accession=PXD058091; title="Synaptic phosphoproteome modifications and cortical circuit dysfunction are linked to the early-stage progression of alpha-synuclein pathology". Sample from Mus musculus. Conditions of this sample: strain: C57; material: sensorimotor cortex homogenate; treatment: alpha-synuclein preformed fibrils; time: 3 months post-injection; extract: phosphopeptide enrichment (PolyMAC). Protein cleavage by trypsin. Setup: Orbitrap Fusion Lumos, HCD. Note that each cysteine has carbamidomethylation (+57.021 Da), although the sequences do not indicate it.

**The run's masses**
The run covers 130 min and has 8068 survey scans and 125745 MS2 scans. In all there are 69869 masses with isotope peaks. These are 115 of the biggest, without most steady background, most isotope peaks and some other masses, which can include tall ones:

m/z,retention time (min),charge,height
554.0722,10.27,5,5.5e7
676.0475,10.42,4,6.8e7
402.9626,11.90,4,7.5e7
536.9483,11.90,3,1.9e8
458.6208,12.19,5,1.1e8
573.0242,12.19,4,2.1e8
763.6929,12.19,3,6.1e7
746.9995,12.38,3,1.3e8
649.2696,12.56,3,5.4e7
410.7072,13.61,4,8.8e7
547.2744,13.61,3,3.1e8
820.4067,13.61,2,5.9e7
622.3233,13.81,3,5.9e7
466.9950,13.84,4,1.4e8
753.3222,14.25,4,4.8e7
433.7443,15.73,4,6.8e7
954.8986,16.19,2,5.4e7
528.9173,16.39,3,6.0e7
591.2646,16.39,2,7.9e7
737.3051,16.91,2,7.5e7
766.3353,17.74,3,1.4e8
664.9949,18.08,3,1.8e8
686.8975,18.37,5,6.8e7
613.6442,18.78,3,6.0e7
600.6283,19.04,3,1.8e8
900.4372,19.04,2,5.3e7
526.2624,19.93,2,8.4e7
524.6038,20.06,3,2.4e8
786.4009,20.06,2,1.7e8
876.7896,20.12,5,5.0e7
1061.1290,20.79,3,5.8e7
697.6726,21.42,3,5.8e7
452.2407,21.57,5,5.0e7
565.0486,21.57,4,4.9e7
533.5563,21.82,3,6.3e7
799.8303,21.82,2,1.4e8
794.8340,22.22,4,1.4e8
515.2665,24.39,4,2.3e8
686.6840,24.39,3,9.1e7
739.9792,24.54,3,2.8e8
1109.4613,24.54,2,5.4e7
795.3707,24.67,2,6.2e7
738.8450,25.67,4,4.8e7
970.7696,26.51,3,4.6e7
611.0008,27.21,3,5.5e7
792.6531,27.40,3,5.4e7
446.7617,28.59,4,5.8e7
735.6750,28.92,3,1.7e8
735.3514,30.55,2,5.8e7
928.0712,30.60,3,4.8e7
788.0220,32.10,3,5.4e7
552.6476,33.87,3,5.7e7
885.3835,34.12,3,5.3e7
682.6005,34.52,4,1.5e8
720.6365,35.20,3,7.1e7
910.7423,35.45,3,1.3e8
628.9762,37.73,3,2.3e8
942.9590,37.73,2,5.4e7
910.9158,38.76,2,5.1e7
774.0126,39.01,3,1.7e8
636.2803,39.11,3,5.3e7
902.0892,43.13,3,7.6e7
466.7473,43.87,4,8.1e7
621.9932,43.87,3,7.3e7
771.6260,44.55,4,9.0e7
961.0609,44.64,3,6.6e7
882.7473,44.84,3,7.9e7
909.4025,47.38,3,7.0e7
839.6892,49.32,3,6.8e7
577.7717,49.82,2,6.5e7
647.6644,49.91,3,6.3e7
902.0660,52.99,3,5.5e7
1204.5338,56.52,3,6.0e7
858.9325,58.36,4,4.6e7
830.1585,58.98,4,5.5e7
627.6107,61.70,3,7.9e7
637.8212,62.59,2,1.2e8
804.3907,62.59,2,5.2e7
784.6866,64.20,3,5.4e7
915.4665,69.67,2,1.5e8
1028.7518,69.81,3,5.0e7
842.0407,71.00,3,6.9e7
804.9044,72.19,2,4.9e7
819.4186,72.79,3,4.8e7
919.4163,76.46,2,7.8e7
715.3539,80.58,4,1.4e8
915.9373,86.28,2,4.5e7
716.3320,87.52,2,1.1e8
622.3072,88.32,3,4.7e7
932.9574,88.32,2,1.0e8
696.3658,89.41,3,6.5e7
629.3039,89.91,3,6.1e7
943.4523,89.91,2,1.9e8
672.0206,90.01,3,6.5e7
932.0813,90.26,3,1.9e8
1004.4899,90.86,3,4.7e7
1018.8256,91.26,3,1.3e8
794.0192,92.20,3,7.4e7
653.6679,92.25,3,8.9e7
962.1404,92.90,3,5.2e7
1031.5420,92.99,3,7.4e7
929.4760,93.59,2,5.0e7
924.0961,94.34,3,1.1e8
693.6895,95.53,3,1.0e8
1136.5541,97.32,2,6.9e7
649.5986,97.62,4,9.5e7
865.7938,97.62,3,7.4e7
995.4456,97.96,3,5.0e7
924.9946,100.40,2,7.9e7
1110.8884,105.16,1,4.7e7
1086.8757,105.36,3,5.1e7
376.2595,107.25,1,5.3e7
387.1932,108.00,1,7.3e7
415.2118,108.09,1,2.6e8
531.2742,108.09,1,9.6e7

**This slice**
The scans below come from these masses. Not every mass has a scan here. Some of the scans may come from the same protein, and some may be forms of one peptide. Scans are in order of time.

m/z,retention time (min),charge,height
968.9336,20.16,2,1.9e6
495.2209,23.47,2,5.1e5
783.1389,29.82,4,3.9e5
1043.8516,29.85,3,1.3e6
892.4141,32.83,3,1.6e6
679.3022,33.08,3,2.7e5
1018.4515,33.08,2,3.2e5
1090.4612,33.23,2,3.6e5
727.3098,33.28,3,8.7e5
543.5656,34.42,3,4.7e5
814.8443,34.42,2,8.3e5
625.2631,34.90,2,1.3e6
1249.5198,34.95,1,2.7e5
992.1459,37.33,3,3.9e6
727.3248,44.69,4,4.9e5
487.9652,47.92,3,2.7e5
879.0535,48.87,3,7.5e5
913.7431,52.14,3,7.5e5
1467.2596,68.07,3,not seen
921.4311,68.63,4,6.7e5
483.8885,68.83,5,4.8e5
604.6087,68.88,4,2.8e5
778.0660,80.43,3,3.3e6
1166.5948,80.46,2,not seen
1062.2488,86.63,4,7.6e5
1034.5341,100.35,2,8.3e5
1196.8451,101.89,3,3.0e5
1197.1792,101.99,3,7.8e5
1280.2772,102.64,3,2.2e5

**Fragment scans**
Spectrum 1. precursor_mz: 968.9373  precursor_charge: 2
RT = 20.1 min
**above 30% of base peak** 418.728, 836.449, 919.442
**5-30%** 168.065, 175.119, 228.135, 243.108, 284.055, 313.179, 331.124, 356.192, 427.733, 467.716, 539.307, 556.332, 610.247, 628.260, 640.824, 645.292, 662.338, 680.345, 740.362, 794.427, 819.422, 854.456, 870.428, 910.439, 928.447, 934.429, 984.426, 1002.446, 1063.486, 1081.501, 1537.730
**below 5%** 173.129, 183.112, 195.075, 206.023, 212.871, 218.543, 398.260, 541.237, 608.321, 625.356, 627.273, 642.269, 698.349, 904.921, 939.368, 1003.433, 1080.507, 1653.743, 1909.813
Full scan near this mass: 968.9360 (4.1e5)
Ions assigned: no ion series assigned
Call: unassigned

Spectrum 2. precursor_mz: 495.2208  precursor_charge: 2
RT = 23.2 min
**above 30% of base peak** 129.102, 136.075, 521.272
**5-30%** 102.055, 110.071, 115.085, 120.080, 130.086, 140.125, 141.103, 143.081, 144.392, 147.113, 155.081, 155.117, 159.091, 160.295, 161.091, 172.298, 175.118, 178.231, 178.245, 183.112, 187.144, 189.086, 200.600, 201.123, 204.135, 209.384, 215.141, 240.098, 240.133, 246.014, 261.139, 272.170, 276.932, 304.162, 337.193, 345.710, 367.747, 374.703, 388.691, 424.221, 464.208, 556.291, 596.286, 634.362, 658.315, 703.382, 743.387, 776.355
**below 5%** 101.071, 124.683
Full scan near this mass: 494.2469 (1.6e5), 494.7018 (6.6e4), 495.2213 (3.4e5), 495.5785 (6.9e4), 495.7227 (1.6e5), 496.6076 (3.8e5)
Ions assigned:
147.113: y(1)
204.135: y(2)
424.221: y(4)
521.272: y(5)
261.139: y(5)^2
634.362: y(6)
189.086: b(2)
129.102: y(1)-18
130.086: y(1)-17
703.382: y(7)-98
161.091: a(2)
136.075: immonium Y
Call: TSS[+79.9663]LPGYGK
Match confidence: 98%
From: Actin-binding LIM protein 1 (Ablim1, Q8K4G5)

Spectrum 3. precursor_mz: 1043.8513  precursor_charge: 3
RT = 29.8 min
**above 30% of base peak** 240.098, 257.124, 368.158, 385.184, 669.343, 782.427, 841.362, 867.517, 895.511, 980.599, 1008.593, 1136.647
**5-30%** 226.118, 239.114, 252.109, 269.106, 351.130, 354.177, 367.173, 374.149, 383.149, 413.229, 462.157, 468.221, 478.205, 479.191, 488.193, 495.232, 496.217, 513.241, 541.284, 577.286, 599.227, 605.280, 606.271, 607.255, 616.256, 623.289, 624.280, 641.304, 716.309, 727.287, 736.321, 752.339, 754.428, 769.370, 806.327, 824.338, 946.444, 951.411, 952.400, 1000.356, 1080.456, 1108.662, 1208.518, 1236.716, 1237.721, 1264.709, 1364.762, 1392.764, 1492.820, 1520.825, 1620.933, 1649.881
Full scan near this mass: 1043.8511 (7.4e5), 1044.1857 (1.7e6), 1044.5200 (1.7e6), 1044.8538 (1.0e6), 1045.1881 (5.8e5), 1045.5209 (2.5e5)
Ions assigned:
374.149: y(3)
488.193: y(4)
616.256: y(5)
841.362: y(7)
413.229: b(3)
541.284: b(4)
669.343: b(5)
782.427: b(6)
895.511: b(7)
1008.593: b(8)
1136.647: b(9)
1264.709: b(10)
1392.764: b(11)
1520.825: b(12)
599.227: y(5)-17
727.287: y(6)-17
824.338: y(7)-17
951.411: y(8)-18
952.400: y(8)-17
1080.456: y(9)-17
1208.518: y(10)-17
754.428: a(6)
867.517: a(7)
980.599: a(8)
1108.662: a(9)
1236.716: a(10)
226.118: internal-QP
252.109: internal-NH
257.124: internal-QQ
269.106: internal-HM
354.177: internal-QQP
383.149: internal-NHM
385.184: internal-QQQ
468.221: internal-PQQN
513.241: internal-QQQQ
605.280: internal-PQQNH
736.321: internal-PQQNHM
1237.721: a(10) M+1
Call: RQQQQLLIQQQQQQQQQQPQQNHMS
Match confidence: 99%
From: Protein lin-7 homolog A (Lin7a, Q8JZS0)

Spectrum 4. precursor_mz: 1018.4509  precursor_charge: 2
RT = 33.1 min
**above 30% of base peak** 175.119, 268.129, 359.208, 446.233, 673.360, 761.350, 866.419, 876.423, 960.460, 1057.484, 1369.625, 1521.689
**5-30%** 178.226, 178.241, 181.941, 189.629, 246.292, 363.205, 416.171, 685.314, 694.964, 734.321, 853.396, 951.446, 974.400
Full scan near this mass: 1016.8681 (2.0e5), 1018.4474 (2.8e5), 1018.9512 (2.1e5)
Ions assigned:
175.119: y(1)
359.208: y(3)
446.233: y(4)
673.360: y(7)
1057.484: y(10)
1369.625: y(13)
685.314: y(13)^2
268.129: b(3)-18
Call: TSPLTS[+79.9663]PTNCSHGGLSPSR
Match confidence: 55%
Close rivals: TS[+79.9663]PLTSPTNCSHGGLSPSR (25%); other (20%)
From: CLIP-associating protein 1 (Clasp1, Q80TV8), if the peptide is right

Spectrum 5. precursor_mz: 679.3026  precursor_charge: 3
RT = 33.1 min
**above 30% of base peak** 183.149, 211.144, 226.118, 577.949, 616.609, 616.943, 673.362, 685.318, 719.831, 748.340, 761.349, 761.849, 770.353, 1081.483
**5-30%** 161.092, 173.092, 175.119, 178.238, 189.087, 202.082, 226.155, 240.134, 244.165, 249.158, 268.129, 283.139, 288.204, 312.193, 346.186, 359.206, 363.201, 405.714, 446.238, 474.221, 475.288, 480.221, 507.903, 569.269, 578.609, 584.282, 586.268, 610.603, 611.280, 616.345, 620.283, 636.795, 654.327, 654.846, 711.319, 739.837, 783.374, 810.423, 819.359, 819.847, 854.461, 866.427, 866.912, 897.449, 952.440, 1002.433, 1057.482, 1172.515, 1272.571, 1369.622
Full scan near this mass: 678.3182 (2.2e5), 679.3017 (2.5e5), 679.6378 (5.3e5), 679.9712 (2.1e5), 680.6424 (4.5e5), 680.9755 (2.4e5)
Ions assigned:
175.119: y(1)
359.206: y(3)
446.238: y(4)
616.345: y(6)
673.362: y(7)
810.423: y(8)
405.714: y(8)^2
897.449: y(9)
1057.482: y(10)
586.268: y(11)^2
1272.571: y(12)
636.795: y(12)^2
1369.622: y(13)
685.318: y(13)^2
616.609: y(17)^3
189.087: b(2)
719.831: y(14)-98^2
770.353: y(15)-98^2
268.129: b(3)-18
161.092: a(2)
312.193: internal-PLT
616.943: y(17)^3 M+1
Call: TSPLTS[+79.9663]PTNCSHGGLSPSR
Match confidence: 98%
From: CLIP-associating protein 1 (Clasp1, Q80TV8)

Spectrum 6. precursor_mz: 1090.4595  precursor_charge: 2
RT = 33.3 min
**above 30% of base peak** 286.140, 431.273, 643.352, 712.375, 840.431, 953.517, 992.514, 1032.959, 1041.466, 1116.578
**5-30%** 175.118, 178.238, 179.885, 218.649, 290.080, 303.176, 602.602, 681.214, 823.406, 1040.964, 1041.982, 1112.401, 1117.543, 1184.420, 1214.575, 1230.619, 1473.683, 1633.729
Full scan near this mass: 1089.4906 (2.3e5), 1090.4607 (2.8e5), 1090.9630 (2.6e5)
Ions assigned:
175.118: y(1)
303.176: y(2)
431.273: y(3)
643.352: y(5)
286.140: b(3)
712.375: y(6)-98
840.431: y(7)-98
953.517: y(8)-98
1116.578: y(9)-98
1230.619: y(10)-98
1633.729: y(13)-98
1112.401: b(9)-17
1041.466: parent-98^2
290.080: internal-CE
Call: VADYCENNYIQS[+79.9663]PDKQR
Match confidence: 99%
From: Abl interactor 2 (Abi2, P62484)

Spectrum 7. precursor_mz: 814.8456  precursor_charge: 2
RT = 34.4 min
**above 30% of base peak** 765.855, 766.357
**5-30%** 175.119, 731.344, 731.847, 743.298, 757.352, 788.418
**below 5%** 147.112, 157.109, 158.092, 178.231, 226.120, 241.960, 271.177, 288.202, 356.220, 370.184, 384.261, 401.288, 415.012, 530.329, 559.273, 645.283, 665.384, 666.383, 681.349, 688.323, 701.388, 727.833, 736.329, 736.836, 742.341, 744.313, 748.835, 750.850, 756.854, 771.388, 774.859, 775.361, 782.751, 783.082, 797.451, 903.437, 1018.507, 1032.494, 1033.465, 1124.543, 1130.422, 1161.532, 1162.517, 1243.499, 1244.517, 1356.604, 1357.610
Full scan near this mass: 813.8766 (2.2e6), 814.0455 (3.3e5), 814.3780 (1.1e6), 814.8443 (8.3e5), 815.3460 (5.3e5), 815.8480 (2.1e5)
Ions assigned:
175.119: y(1)
288.202: y(2)
401.288: y(3)
530.329: y(4)
788.418: y(6)
903.437: y(7)
1032.494: y(8)
1161.532: y(9)
731.344: y(12)^2
157.109: y(1)-18
158.092: y(1)-17
271.177: y(2)-17
384.261: y(3)-17
771.388: y(6)-17
1357.610: y(11)-17
370.184: b(4)-98
743.298: b(7)-98
1130.422: b(10)-98
1243.499: b(11)-98
1356.604: b(12)-98
765.855: parent-98^2
356.220: internal-ELL
731.847: y(12)^2 M+1
766.357: parent-98^2 M+1
Call: S[+79.9663]SGREEDEEELLR
Match confidence: 95%
From: Actin-binding LIM protein 1 (Ablim1, Q8K4G5)

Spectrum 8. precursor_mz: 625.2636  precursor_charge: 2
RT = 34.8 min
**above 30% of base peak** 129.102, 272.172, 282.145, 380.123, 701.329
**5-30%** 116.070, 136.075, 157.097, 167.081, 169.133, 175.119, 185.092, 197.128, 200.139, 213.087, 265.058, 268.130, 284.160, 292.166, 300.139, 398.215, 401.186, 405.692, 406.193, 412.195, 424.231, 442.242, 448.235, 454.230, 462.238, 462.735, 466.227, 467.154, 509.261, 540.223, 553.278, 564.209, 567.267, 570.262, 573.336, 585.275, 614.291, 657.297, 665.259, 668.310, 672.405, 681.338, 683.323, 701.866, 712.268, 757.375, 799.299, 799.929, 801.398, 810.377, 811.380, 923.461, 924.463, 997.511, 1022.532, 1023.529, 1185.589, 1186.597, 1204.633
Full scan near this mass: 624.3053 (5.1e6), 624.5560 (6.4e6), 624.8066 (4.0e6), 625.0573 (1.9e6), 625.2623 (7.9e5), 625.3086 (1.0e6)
Ions assigned:
116.070: y(1)
380.123: y(3)
467.154: y(4)
564.209: y(5)
665.259: y(6)
185.092: b(2)
454.230: b(5)
585.275: b(6)
265.058: y(2)-18
282.145: y(3)-98
466.227: y(5)-98
167.081: b(2)-18
268.130: b(3)-18
567.267: b(6)-18
668.310: b(7)-18
157.097: a(2)
300.139: internal-PAM
401.186: internal-TPAM
Call: PSTPAMTPSPS[+79.9663]P
Match confidence: 95%
From: Copine-6 (Cpne6, Q9Z140)

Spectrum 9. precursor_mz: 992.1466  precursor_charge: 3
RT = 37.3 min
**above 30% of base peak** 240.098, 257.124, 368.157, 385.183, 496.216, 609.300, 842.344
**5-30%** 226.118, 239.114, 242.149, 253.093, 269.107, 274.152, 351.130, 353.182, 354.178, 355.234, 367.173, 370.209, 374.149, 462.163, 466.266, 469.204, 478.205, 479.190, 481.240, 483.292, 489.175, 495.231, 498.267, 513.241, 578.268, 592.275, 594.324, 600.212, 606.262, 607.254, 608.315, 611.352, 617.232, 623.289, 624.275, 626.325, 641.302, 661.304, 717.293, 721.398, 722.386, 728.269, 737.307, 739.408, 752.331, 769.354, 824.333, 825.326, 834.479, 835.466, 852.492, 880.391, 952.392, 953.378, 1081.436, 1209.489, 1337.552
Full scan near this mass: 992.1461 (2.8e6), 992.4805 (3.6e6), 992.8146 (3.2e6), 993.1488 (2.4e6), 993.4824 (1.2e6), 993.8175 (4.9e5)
Ions assigned:
374.149: y(3)
489.175: y(4)
617.232: y(5)
842.344: y(7)
257.124: b(2)
385.183: b(3)
513.241: b(4)
626.325: b(5)
739.408: b(6)
852.492: b(7)
600.212: y(5)-17
728.269: y(6)-17
824.333: y(7)-18
825.326: y(7)-17
952.392: y(8)-18
953.378: y(8)-17
1081.436: y(9)-17
1209.489: y(10)-17
1337.552: y(11)-17
239.114: b(2)-18
240.098: b(2)-17
367.173: b(3)-18
368.157: b(3)-17
495.231: b(4)-18
496.216: b(4)-17
608.315: b(5)-18
609.300: b(5)-17
721.398: b(6)-18
722.386: b(6)-17
834.479: b(7)-18
835.466: b(7)-17
226.118: internal-QP
242.149: internal-QL
253.093: internal-N[+0.9840]H
269.107: internal-HM
354.178: internal-QQP
355.234: internal-QLL
370.209: internal-QQL
469.204: internal-PQQN[+0.9840]
483.292: internal-QQLL
498.267: internal-QQQL
606.262: internal-PQQN[+0.9840]H
737.307: internal-PQQN[+0.9840]HM
Call: QQQQLLIQQQQQQQQQQPQQN[+0.9840]HMS
Match confidence: 90%
From: Protein lin-7 homolog A (Lin7a, Q8JZS0)

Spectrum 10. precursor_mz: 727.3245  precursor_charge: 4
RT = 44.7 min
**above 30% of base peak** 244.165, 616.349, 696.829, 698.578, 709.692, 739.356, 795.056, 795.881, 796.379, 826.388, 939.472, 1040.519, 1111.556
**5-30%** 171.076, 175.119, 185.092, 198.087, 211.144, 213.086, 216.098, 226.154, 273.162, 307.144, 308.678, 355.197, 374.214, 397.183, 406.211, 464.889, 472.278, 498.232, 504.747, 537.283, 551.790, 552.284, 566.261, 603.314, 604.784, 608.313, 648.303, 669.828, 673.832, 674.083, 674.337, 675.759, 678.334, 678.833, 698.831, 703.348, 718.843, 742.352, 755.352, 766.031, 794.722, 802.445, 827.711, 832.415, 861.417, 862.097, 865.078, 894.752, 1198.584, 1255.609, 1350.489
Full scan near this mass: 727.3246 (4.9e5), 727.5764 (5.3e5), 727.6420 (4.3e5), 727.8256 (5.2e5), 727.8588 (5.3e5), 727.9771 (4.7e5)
Ions assigned:
175.119: y(1)
273.162: y(4)^2
504.747: y(8)^2
604.784: y(10)^2
648.303: y(11)^2
696.829: y(12)^2
464.889: y(12)^3
795.881: y(14)^2
742.352: y(19)^3
216.098: b(2)
198.087: b(2)-18
566.261: b(10)-18^2
796.379: y(14)^2 M+1
Call: QSLGES[+79.9663]PRTLS[+79.9663]PTPSAEGYQDVRDR
Match confidence: 55%
Close rivals: QSLGES[+79.9663]PRT[+79.9663]LSPTPSAEGYQDVRDR (15%); QS[+79.9663]LGES[+79.9663]PRTLSPTPSAEGYQDVRDR (5%); QSLGESPRT[+79.9663]LS[+79.9663]PTPSAEGYQDVRDR (5%); other (20%)
From: Actin-binding LIM protein 1 (Ablim1, Q8K4G5), if the peptide is right
Another precursor seems to contribute: AGAGSATLSMAYAGAR, charge 2, m/z 727.86; its peaks: y(4) 374.214, y(6) 608.313, y(7) 739.356, y(8) 826.388, y(9) 939.472, y(10) 1040.519, y(11) 1111.556, y(12) 1198.584, y(13) 1255.609

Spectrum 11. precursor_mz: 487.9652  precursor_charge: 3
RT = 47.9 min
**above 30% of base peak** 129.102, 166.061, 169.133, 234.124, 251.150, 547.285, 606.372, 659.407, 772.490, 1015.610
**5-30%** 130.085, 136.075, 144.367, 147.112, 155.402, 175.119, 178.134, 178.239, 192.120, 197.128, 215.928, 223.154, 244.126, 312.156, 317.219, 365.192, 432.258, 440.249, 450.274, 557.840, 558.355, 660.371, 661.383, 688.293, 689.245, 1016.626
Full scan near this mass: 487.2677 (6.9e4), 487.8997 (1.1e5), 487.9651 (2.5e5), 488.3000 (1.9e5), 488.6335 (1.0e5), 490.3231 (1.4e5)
Ions assigned:
147.112: y(1)
317.219: y(3)
558.355: y(5)
659.407: y(6)
772.490: y(7)
1015.610: y(9)
557.840: y(10)^2
606.372: y(11)^2
251.150: b(2)
129.102: y(1)-18
130.085: y(1)-17
223.154: a(2)
169.133: internal-PV-28
197.128: internal-PV
244.126: internal-DK
312.156: internal-PVD
440.249: internal-PVDK
Call: IHPVDKLTIQGLK
Match confidence: 99%
From: Aconitate hydratase, mitochondrial (Aco2, Q99KI0)

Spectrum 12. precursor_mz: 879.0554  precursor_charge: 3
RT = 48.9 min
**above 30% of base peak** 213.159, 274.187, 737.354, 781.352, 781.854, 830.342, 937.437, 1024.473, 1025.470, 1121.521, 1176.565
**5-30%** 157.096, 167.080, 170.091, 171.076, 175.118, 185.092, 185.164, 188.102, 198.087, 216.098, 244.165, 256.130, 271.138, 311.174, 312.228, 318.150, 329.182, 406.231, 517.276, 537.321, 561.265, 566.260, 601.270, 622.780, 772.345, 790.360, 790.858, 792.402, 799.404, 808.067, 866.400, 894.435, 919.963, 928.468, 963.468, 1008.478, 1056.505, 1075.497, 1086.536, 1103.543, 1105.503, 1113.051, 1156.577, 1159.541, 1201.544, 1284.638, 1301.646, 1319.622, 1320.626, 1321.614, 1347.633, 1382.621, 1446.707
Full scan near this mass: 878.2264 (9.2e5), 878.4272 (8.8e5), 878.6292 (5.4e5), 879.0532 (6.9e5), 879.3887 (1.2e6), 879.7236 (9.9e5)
Ions assigned:
175.118: y(1)
274.187: y(2)
517.276: y(4)
737.354: y(6)
866.400: y(7)
937.437: y(8)
1024.473: y(9)
1121.521: y(10)
561.265: y(10)^2
1319.622: y(12)
216.098: b(2)
329.182: b(3)
928.468: y(17)-98^2
198.087: b(2)-18
311.174: b(3)-18
566.260: b(10)-18^2
188.102: a(2)
256.130: internal-PSA
1025.470: y(9) M+1
1320.626: y(12) M+1
Call: QSLGES[+79.9663]PRTLS[+79.9663]PTPSAEGYQDVR
Match confidence: 75%
Close rivals: QSLGES[+79.9663]PRT[+79.9663]LSPTPSAEGYQDVR (20%)
From: Actin-binding LIM protein 1 (Ablim1, Q8K4G5)
Another precursor seems to contribute: VIVVGNPANTNCLTASK, charge 2, m/z 879.47; its peaks: b(2) 213.159, b(3) 312.228, y(4) 406.231, y(8) 894.435, y(9) 1008.478, y(11) 1176.565, y(13) 1347.633, y(14) 1446.707

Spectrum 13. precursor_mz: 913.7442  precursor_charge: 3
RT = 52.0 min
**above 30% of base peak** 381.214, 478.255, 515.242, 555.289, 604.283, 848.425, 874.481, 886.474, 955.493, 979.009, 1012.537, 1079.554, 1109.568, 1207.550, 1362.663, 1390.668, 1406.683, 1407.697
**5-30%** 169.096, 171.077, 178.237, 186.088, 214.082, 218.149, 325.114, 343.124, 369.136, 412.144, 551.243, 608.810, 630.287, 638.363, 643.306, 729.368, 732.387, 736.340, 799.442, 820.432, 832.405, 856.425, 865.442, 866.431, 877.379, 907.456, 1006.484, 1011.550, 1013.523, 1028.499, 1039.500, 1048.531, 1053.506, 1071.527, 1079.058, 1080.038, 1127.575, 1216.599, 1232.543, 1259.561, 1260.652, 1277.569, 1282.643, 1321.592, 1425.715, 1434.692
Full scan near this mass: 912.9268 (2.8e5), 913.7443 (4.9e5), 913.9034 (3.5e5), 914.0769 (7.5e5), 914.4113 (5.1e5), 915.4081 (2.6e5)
Ions assigned:
218.149: y(2)
381.214: y(3)
886.474: y(8)
1207.550: y(11)
604.283: y(11)^2
955.493: y(9)-98
478.255: y(9)-98^2
1012.537: y(10)-98
1109.568: y(11)-98
555.289: y(11)-98^2
1390.668: y(13)-17
979.009: y(19)-98^2
1079.058: y(21)-98^2
171.077: b(2)-98
1321.592: b(13)-98
1434.692: b(14)-98
Call: TS[+79.9663]SESIYSRPGSSIPGS[+79.9663]PGHTIYAK
Match confidence: 50%
Close rivals: T[+79.9663]SSESIYSRPGSSIPGS[+79.9663]PGHTIYAK (30%); TSS[+79.9663]ESIYSRPGSSIPGS[+79.9663]PGHTIYAK (5%); other (15%)
From: Actin-binding LIM protein 1 (Ablim1, Q8K4G5)

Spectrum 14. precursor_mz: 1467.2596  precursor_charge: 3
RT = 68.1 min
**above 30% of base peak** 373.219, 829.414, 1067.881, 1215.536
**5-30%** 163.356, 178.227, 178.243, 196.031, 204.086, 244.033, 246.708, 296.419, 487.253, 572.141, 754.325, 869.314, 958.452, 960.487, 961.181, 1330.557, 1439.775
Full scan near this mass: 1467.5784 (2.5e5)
Ions assigned:
373.219: y(3)
487.253: y(4)
829.414: y(8)
958.452: y(9)
1215.536: y(11)
1330.557: y(12)
Call: WHCENS[+79.9663]QTTDDILVASAECPSDDEDIDPCEPSSANPTR selected as M+1
Match confidence: 15%
Close rivals: WHCENSQTTDDILVASAECPS[+79.9663]DDEDIDPCEPSSANPTR selected as M+1 (10%); WHCENSQTTDDILVAS[+79.9663]AECPSDDEDIDPCEPSSANPTR selected as M+1 (10%); WHCENSQT[+79.9663]TDDILVASAECPSDDEDIDPCEPSSANPTR selected as M+1 (10%); other (55%)
From: Isoform 6 of Neurexin-1 (Nrxn1, Q9CS84-6), if the peptide is right

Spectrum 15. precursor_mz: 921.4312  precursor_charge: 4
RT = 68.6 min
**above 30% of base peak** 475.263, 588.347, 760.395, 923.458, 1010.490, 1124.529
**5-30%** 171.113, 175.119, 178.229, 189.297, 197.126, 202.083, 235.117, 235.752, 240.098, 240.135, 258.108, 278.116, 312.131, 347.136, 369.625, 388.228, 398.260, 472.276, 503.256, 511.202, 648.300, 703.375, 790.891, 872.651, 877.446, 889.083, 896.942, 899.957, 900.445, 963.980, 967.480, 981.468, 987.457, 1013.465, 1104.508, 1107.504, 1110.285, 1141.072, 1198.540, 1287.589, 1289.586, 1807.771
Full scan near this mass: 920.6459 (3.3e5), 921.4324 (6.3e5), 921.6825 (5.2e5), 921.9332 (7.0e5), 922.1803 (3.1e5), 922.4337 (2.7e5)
Ions assigned:
175.119: y(1)
388.228: y(4)
475.263: y(5)
588.347: y(6)
703.375: y(7)
760.395: y(8)
923.458: y(9)
1010.490: y(10)
1124.529: y(11)
1287.589: y(12)
1107.504: y(11)-17
258.108: b(3)-18
171.113: internal-GL
202.083: internal-NS
278.116: internal-YN
Call: TSSLPGYGKN[+0.9840]GLHRPVS[+79.9663]TDFAQYNSYGDISGGVR selected as M+1
Match confidence: 35%
Close rivals: TS[+79.9663]SLPGYGKNGLHRPVSTDFAQYNSYGDISGGVR selected as M+2 (15%); T[+79.9663]SSLPGYGKNGLHRPVSTDFAQYNSYGDISGGVR selected as M+2 (10%); TSS[+79.9663]LPGYGKNGLHRPVSTDFAQYNSYGDISGGVR selected as M+2 (10%); other (30%)
From: Actin-binding LIM protein 1 (Ablim1, Q8K4G5), if the peptide is right

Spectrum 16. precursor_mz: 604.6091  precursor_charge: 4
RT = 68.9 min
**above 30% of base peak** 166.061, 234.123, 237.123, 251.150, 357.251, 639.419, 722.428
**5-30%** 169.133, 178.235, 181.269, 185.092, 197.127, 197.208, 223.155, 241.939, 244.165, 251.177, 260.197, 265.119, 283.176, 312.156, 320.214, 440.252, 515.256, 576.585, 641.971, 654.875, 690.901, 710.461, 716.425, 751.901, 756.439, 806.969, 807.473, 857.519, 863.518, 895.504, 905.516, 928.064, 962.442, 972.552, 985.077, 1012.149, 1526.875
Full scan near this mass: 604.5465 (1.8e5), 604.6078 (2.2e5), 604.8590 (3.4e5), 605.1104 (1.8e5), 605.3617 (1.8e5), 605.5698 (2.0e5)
Ions assigned:
260.197: y(2)
357.251: y(3)
639.419: y(6)
320.214: y(6)^2
710.461: y(7)
857.519: y(8)
972.552: y(9)
756.439: y(14)^2
806.969: y(15)^2
863.518: y(16)^2
985.077: y(18)^2
251.150: b(2)
722.428: b(13)^2
690.901: y(13)-18^2
223.155: a(2)
169.133: internal-PV-28
197.127: internal-PV
283.176: internal-PGK
312.156: internal-PVD
440.252: internal-PVDK
807.473: y(15)^2 M+1
Call: IHPVDKLTIQGLKDFAPGKPLK
Match confidence: 99%
From: Aconitate hydratase, mitochondrial (Aco2, Q99KI0)

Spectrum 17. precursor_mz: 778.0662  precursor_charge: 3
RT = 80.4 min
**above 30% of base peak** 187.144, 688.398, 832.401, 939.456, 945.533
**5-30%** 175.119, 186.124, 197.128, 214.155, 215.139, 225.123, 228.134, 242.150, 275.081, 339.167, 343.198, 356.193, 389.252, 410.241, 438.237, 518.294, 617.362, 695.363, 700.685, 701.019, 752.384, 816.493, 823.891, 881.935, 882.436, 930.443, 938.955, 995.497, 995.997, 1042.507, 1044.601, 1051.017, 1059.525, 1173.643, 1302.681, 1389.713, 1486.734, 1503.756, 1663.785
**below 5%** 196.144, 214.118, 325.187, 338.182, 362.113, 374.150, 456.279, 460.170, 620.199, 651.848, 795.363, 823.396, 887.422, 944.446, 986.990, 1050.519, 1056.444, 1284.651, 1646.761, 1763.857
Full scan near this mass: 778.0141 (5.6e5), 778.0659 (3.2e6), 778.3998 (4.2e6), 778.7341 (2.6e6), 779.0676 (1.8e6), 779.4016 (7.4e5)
Ions assigned:
175.119: y(1)
389.252: y(3)
518.294: y(4)
617.362: y(5)
688.398: y(6)
816.493: y(7)
945.533: y(8)
1044.601: y(9)
1173.643: y(10)
1302.681: y(11)
651.848: y(11)^2
1389.713: y(12)
695.363: y(12)^2
1503.756: y(13)
752.384: y(13)^2
1663.785: y(14)
832.401: y(14)^2
881.935: y(15)^2
938.955: y(16)^2
995.497: y(17)^2
1059.525: y(18)^2
215.139: b(2)
343.198: b(3)
456.279: b(4)
186.124: y(3)-18^2
1486.734: y(13)-17
1646.761: y(14)-17
823.396: y(14)-18^2
823.891: y(14)-17^2
930.443: y(16)-17^2
986.990: y(17)-17^2
1050.519: y(18)-18^2
1051.017: y(18)-17^2
197.128: b(2)-18
325.187: b(3)-18
187.144: a(2)
214.118: internal-NV
214.155: internal-IQ-28
228.134: internal-LN
242.150: internal-IQ
275.081: internal-CN
356.193: internal-QLN
362.113: internal-CNS
374.150: internal-NVC
460.170: internal-NSEE
882.436: y(15)^2 M+1
939.456: y(16)^2 M+1
995.997: y(17)^2 M+1
Call: TIQLNVCNSEEVEKAVETIR
Match confidence: 99%
From: D-beta-hydroxybutyrate dehydrogenase, mitochondrial (Bdh1, Q80XN0)

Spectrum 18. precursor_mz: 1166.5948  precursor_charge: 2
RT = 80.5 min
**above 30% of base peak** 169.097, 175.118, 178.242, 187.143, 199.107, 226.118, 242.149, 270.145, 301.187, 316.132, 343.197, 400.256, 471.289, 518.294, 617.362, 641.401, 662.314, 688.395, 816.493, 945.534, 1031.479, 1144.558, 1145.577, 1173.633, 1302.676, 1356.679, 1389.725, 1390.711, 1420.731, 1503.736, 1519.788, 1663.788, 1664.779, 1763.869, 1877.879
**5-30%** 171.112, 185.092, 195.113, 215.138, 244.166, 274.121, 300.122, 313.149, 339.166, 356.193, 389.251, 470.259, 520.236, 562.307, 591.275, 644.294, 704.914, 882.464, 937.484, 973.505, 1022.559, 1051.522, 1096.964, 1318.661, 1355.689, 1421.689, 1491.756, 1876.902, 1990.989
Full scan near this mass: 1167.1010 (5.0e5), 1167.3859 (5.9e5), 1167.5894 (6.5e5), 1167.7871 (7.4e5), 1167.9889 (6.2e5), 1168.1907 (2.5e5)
The same neutral mass as scan 17, in a different charge state and at about the same time. The peaks in common include that scan's y(6), y(7), y(8), y(10), y(11), y(12), y(13) and y(14).
Ions assigned:
175.118: y(1)
389.251: y(3)
518.294: y(4)
617.362: y(5)
688.395: y(6)
816.493: y(7)
945.534: y(8)
1173.633: y(10)
1302.676: y(11)
1389.725: y(12)
1503.736: y(13)
1663.788: y(14)
1876.902: y(16)
215.138: b(2)
343.197: b(3)
187.143: a(2)
356.193: internal-QLN
1664.779: y(14) M+1
Call: TIQLNVCNSEEVEKAVETIR
Match confidence: 99%
From: D-beta-hydroxybutyrate dehydrogenase, mitochondrial (Bdh1, Q80XN0)

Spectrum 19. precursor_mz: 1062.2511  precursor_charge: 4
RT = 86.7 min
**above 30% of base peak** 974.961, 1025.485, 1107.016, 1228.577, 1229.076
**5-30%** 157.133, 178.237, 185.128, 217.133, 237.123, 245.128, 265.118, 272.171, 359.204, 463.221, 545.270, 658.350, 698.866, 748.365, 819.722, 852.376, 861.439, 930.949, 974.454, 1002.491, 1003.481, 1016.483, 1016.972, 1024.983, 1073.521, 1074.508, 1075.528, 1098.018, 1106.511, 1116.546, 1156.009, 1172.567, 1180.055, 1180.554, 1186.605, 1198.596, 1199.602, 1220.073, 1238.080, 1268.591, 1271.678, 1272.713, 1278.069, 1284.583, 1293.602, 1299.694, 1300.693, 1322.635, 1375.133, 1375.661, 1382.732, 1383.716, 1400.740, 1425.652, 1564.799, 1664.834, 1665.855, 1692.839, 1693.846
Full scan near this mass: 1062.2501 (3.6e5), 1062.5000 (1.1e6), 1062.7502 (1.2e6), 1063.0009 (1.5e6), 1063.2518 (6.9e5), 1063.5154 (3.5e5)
Ions assigned:
272.171: y(2)
359.204: y(3)
545.270: y(5)
658.350: y(6)
185.128: b(2)
463.221: b(4)
861.439: b(7)
1073.521: b(9)
1186.605: b(10)
1299.694: b(11)
1400.740: b(12)
1692.839: b(14)
1003.481: b(25)^3
698.866: y(12)-98^2
930.949: y(16)-98^2
974.454: y(17)-98^2
1024.983: y(18)-98^2
1106.511: y(19)-98^2
1180.055: y(20)-98^2
1228.577: y(21)-98^2
1382.732: b(12)-18
1383.716: b(12)-17
157.133: a(2)
974.961: y(17)-98^2 M+1
1025.485: y(18)-98^2 M+1
1107.016: y(19)-98^2 M+1
1180.554: y(20)-98^2 M+1
1229.076: y(21)-98^2 M+1
1300.693: b(11) M+1
1693.846: b(14) M+1
Call: AIYDIERPDLITYEPFYTSGYEDKQERQS[+79.9663]LGESPR
Match confidence: 98%
From: Actin-binding LIM protein 1 (Ablim1, Q8K4G5)

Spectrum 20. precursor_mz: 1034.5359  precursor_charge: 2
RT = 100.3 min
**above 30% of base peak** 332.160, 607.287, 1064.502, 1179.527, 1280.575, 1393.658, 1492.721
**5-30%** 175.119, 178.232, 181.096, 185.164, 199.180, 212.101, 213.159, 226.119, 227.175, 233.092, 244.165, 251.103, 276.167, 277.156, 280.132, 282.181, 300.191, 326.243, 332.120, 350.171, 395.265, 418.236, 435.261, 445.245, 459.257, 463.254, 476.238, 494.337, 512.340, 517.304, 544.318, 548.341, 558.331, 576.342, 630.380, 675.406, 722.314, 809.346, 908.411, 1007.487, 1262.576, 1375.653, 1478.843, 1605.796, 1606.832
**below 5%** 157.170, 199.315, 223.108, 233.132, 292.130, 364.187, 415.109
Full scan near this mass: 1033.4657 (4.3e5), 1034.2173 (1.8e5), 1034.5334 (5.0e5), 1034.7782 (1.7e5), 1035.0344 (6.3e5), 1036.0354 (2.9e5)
Ions assigned:
175.119: y(1)
276.167: y(2)
607.287: y(5)
722.314: y(6)
809.346: y(7)
908.411: y(8)
1007.487: y(9)
1064.502: y(10)
1179.527: y(11)
1280.575: y(12)
1393.658: y(13)
1492.721: y(14)
1605.796: y(15)
251.103: b(2)
350.171: b(3)
463.254: b(4)
576.342: b(5)
675.406: b(6)
1262.576: y(12)-18
1375.653: y(13)-18
233.092: b(2)-18
332.160: b(3)-18
445.245: b(4)-18
558.331: b(5)-18
223.108: a(2)
435.261: a(4)
548.341: a(5)
185.164: internal-VL-28
199.180: internal-LL-28
213.159: internal-VL
227.175: internal-LL
282.181: internal-SVL-18
300.191: internal-SVL
326.243: internal-VLL
Call: YSVLLVLTDGVVSDMAETR
Match confidence: 99%
From: Copine-6 (Cpne6, Q9Z140)

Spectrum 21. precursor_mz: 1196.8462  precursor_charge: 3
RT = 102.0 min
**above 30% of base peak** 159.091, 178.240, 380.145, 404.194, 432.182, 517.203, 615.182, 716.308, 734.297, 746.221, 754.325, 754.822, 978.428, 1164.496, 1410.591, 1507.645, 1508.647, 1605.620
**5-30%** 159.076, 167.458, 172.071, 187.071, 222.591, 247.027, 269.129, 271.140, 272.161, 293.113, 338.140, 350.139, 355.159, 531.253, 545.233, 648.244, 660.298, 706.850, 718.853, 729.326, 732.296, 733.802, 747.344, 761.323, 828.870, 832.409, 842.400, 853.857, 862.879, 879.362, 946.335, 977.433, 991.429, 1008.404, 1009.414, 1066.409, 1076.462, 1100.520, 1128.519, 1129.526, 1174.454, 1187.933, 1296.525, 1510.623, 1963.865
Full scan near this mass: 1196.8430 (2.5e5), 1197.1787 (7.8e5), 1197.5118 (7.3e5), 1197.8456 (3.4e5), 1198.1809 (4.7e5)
Ions assigned:
615.182: y(4)
746.221: y(5)
946.335: y(7)
1174.454: y(9)
1605.620: y(13)
879.362: b(7)
1008.404: b(8)
1164.496: b(10)
733.802: b(13)^2
380.145: y(3)-98
517.203: y(4)-98
648.244: y(5)-98
761.323: y(6)-98
1076.462: y(9)-98
1410.591: y(12)-98
1507.645: y(13)-98
754.325: y(13)-98^2
350.139: b(6)-17^2
853.857: b(16)-17^2
159.076: internal-TG
172.071: internal-NG
187.071: internal-EG
271.140: internal-NGV
272.161: internal-TGL
293.113: internal-YE
531.253: internal-PGNYV
660.298: internal-PGNYVE
159.091: immonium W
734.297: b(13)^2 M+1
754.822: y(13)-98^2 M+1
1009.414: b(8) M+1
1508.647: y(13)-98 M+1
Call: KNDDGWYEGVMNGVTGLFPGNYVESIMHYS[+79.9663]E
Match confidence: 90%
From: Abl interactor 2 (Abi2, P62484)

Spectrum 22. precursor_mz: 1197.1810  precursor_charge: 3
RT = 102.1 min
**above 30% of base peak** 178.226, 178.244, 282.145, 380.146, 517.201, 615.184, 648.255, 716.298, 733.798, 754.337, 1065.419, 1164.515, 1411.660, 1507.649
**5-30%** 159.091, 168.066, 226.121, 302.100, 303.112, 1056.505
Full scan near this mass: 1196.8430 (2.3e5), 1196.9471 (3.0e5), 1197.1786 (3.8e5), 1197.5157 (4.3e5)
Ions assigned:
615.184: y(4)
716.298: b(6)
1065.419: b(9)
1164.515: b(10)
733.798: b(13)^2
380.146: y(3)-98
517.201: y(4)-98
648.255: y(5)-98
1507.649: y(13)-98
754.337: y(13)-98^2
226.121: b(2)-17
303.112: internal-MNG
159.091: immonium W
Call: KNDDGWYEGVMNGVTGLFPGNYVESIMHYS[+79.9663]E selected as M+1
Match confidence: 90%
From: Abl interactor 2 (Abi2, P62484)

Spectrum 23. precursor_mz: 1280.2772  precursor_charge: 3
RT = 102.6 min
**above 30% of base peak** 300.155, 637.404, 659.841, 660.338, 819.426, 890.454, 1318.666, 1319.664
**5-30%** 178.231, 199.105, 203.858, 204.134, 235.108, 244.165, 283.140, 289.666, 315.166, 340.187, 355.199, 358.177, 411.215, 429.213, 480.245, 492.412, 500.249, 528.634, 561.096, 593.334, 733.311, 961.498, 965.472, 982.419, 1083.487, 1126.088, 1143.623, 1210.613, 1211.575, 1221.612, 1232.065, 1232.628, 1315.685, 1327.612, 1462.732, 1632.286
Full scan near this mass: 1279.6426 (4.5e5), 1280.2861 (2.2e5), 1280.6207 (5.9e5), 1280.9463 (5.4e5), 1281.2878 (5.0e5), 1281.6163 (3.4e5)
Ions assigned:
204.134: y(2)
480.245: y(4)
593.334: y(5)
819.426: y(7)
890.454: y(8)
961.498: y(9)
1221.612: y(11)
1318.666: y(12)
659.841: y(12)^2
1462.732: y(14)
300.155: b(3)
965.472: b(9)
315.166: y(3)-18
429.213: b(4)-18
235.108: internal-FS
283.140: internal-PGQ
340.187: internal-PEL
358.177: internal-PPY
500.249: internal-PPYAA
637.404: internal-PGQLLK
660.338: y(12)^2 M+1
1319.664: y(12) M+1
Call: IADFGFSNLFT[+79.9663]PGQLLKTWCGSPPYAAPELFEGK
Match confidence: 55%
Close rivals: IADFGFSNLFTPGQLLKT[+79.9663]WCGSPPYAAPELFEGK (20%); IADFGFSNLFTPGQLLKTWCGS[+79.9663]PPYAAPELFEGK (10%)
From: Serine/threonine-protein kinase SIK3 (Sik3, Q6P4S6)

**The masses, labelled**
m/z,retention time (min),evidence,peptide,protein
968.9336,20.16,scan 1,not assigned,-
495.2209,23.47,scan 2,TSS[+79.9663]LPGYGK,Ablim1
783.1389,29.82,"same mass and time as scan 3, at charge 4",RQQQQLLIQQQQQQQQQQPQQNHMS,Lin7a
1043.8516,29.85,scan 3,RQQQQLLIQQQQQQQQQQPQQNHMS,Lin7a
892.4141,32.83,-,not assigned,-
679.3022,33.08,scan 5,TSPLTS[+79.9663]PTNCSHGGLSPSR,Clasp1
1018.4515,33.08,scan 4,TSPLTS[+79.9663]PTNCSHGGLSPSR (uncertain),"Clasp1, if the peptide is right"
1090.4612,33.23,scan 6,VADYCENNYIQS[+79.9663]PDKQR,Abi2
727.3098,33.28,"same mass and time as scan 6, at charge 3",VADYCENNYIQS[+79.9663]PDKQR,Abi2
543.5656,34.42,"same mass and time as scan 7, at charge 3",S[+79.9663]SGREEDEEELLR,Ablim1
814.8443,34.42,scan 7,S[+79.9663]SGREEDEEELLR,Ablim1
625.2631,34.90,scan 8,PSTPAMTPSPS[+79.9663]P,Cpne6
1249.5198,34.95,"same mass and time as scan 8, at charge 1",PSTPAMTPSPS[+79.9663]P,Cpne6
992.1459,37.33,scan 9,QQQQLLIQQQQQQQQQQPQQN[+0.9840]HMS,Lin7a
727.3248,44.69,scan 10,QSLGES[+79.9663]PRTLS[+79.9663]PTPSAEGYQDVRDR (uncertain),"Ablim1, if the peptide is right"
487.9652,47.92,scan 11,IHPVDKLTIQGLK,Aco2
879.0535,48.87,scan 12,QSLGES[+79.9663]PRTLS[+79.9663]PTPSAEGYQDVR (site uncertain),Ablim1
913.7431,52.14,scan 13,TS[+79.9663]SESIYSRPGSSIPGS[+79.9663]PGHTIYAK (site uncertain),Ablim1
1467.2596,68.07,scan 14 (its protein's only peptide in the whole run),WHCENS[+79.9663]QTTDDILVASAECPSDDEDIDPCEPSSANPTR selected as M+1 (only a guess),"Nrxn1, if the peptide is right (rests on one peptide)"
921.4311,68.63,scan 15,TSSLPGYGKN[+0.9840]GLHRPVS[+79.9663]TDFAQYNSYGDISGGVR selected as M+1 (only a guess),"Ablim1, if the peptide is right"
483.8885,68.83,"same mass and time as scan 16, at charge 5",IHPVDKLTIQGLKDFAPGKPLK,Aco2
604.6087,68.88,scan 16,IHPVDKLTIQGLKDFAPGKPLK,Aco2
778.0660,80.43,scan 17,TIQLNVCNSEEVEKAVETIR,Bdh1
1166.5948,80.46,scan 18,TIQLNVCNSEEVEKAVETIR,Bdh1
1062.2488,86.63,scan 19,AIYDIERPDLITYEPFYTSGYEDKQERQS[+79.9663]LGESPR,Ablim1
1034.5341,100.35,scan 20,YSVLLVLTDGVVSDMAETR,Cpne6
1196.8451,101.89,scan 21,KNDDGWYEGVMNGVTGLFPGNYVESIMHYS[+79.9663]E,Abi2
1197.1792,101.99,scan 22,KNDDGWYEGVMNGVTGLFPGNYVESIMHYS[+79.9663]E selected as M+1,Abi2
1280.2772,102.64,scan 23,IADFGFSNLFT[+79.9663]PGQLLKTWCGSPPYAAPELFEGK (site uncertain),Sik3

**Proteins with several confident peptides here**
- Scans 2, 7, 12, 13 and 19: 5 peptides of Actin-binding LIM protein 1 (Ablim1, Q8K4G5). These scans cover residues 395-419, 438-487, 670-682 and 736-744 of its 861 residues. Scans 10 and 15 may belong here too.
- Scans 3 and 9: 2 peptides of Protein lin-7 homolog A (Lin7a, Q8JZS0). These scans cover residues 209-233 of its 233 residues.
- Scans 6, 21 and 22: 2 peptides of Abl interactor 2 (Abi2, P62484). These scans cover residues 29-45 and 416-446 of its 446 residues.
- Scans 8 and 20: 2 peptides of Copine-6 (Cpne6, Q9Z140). These scans cover residues 435-453 and 546-557 of its 557 residues.
- Scans 11 and 16: 2 peptides of Aconitate hydratase, mitochondrial (Aco2, Q99KI0). These scans cover residues 718-739 of its 780 residues.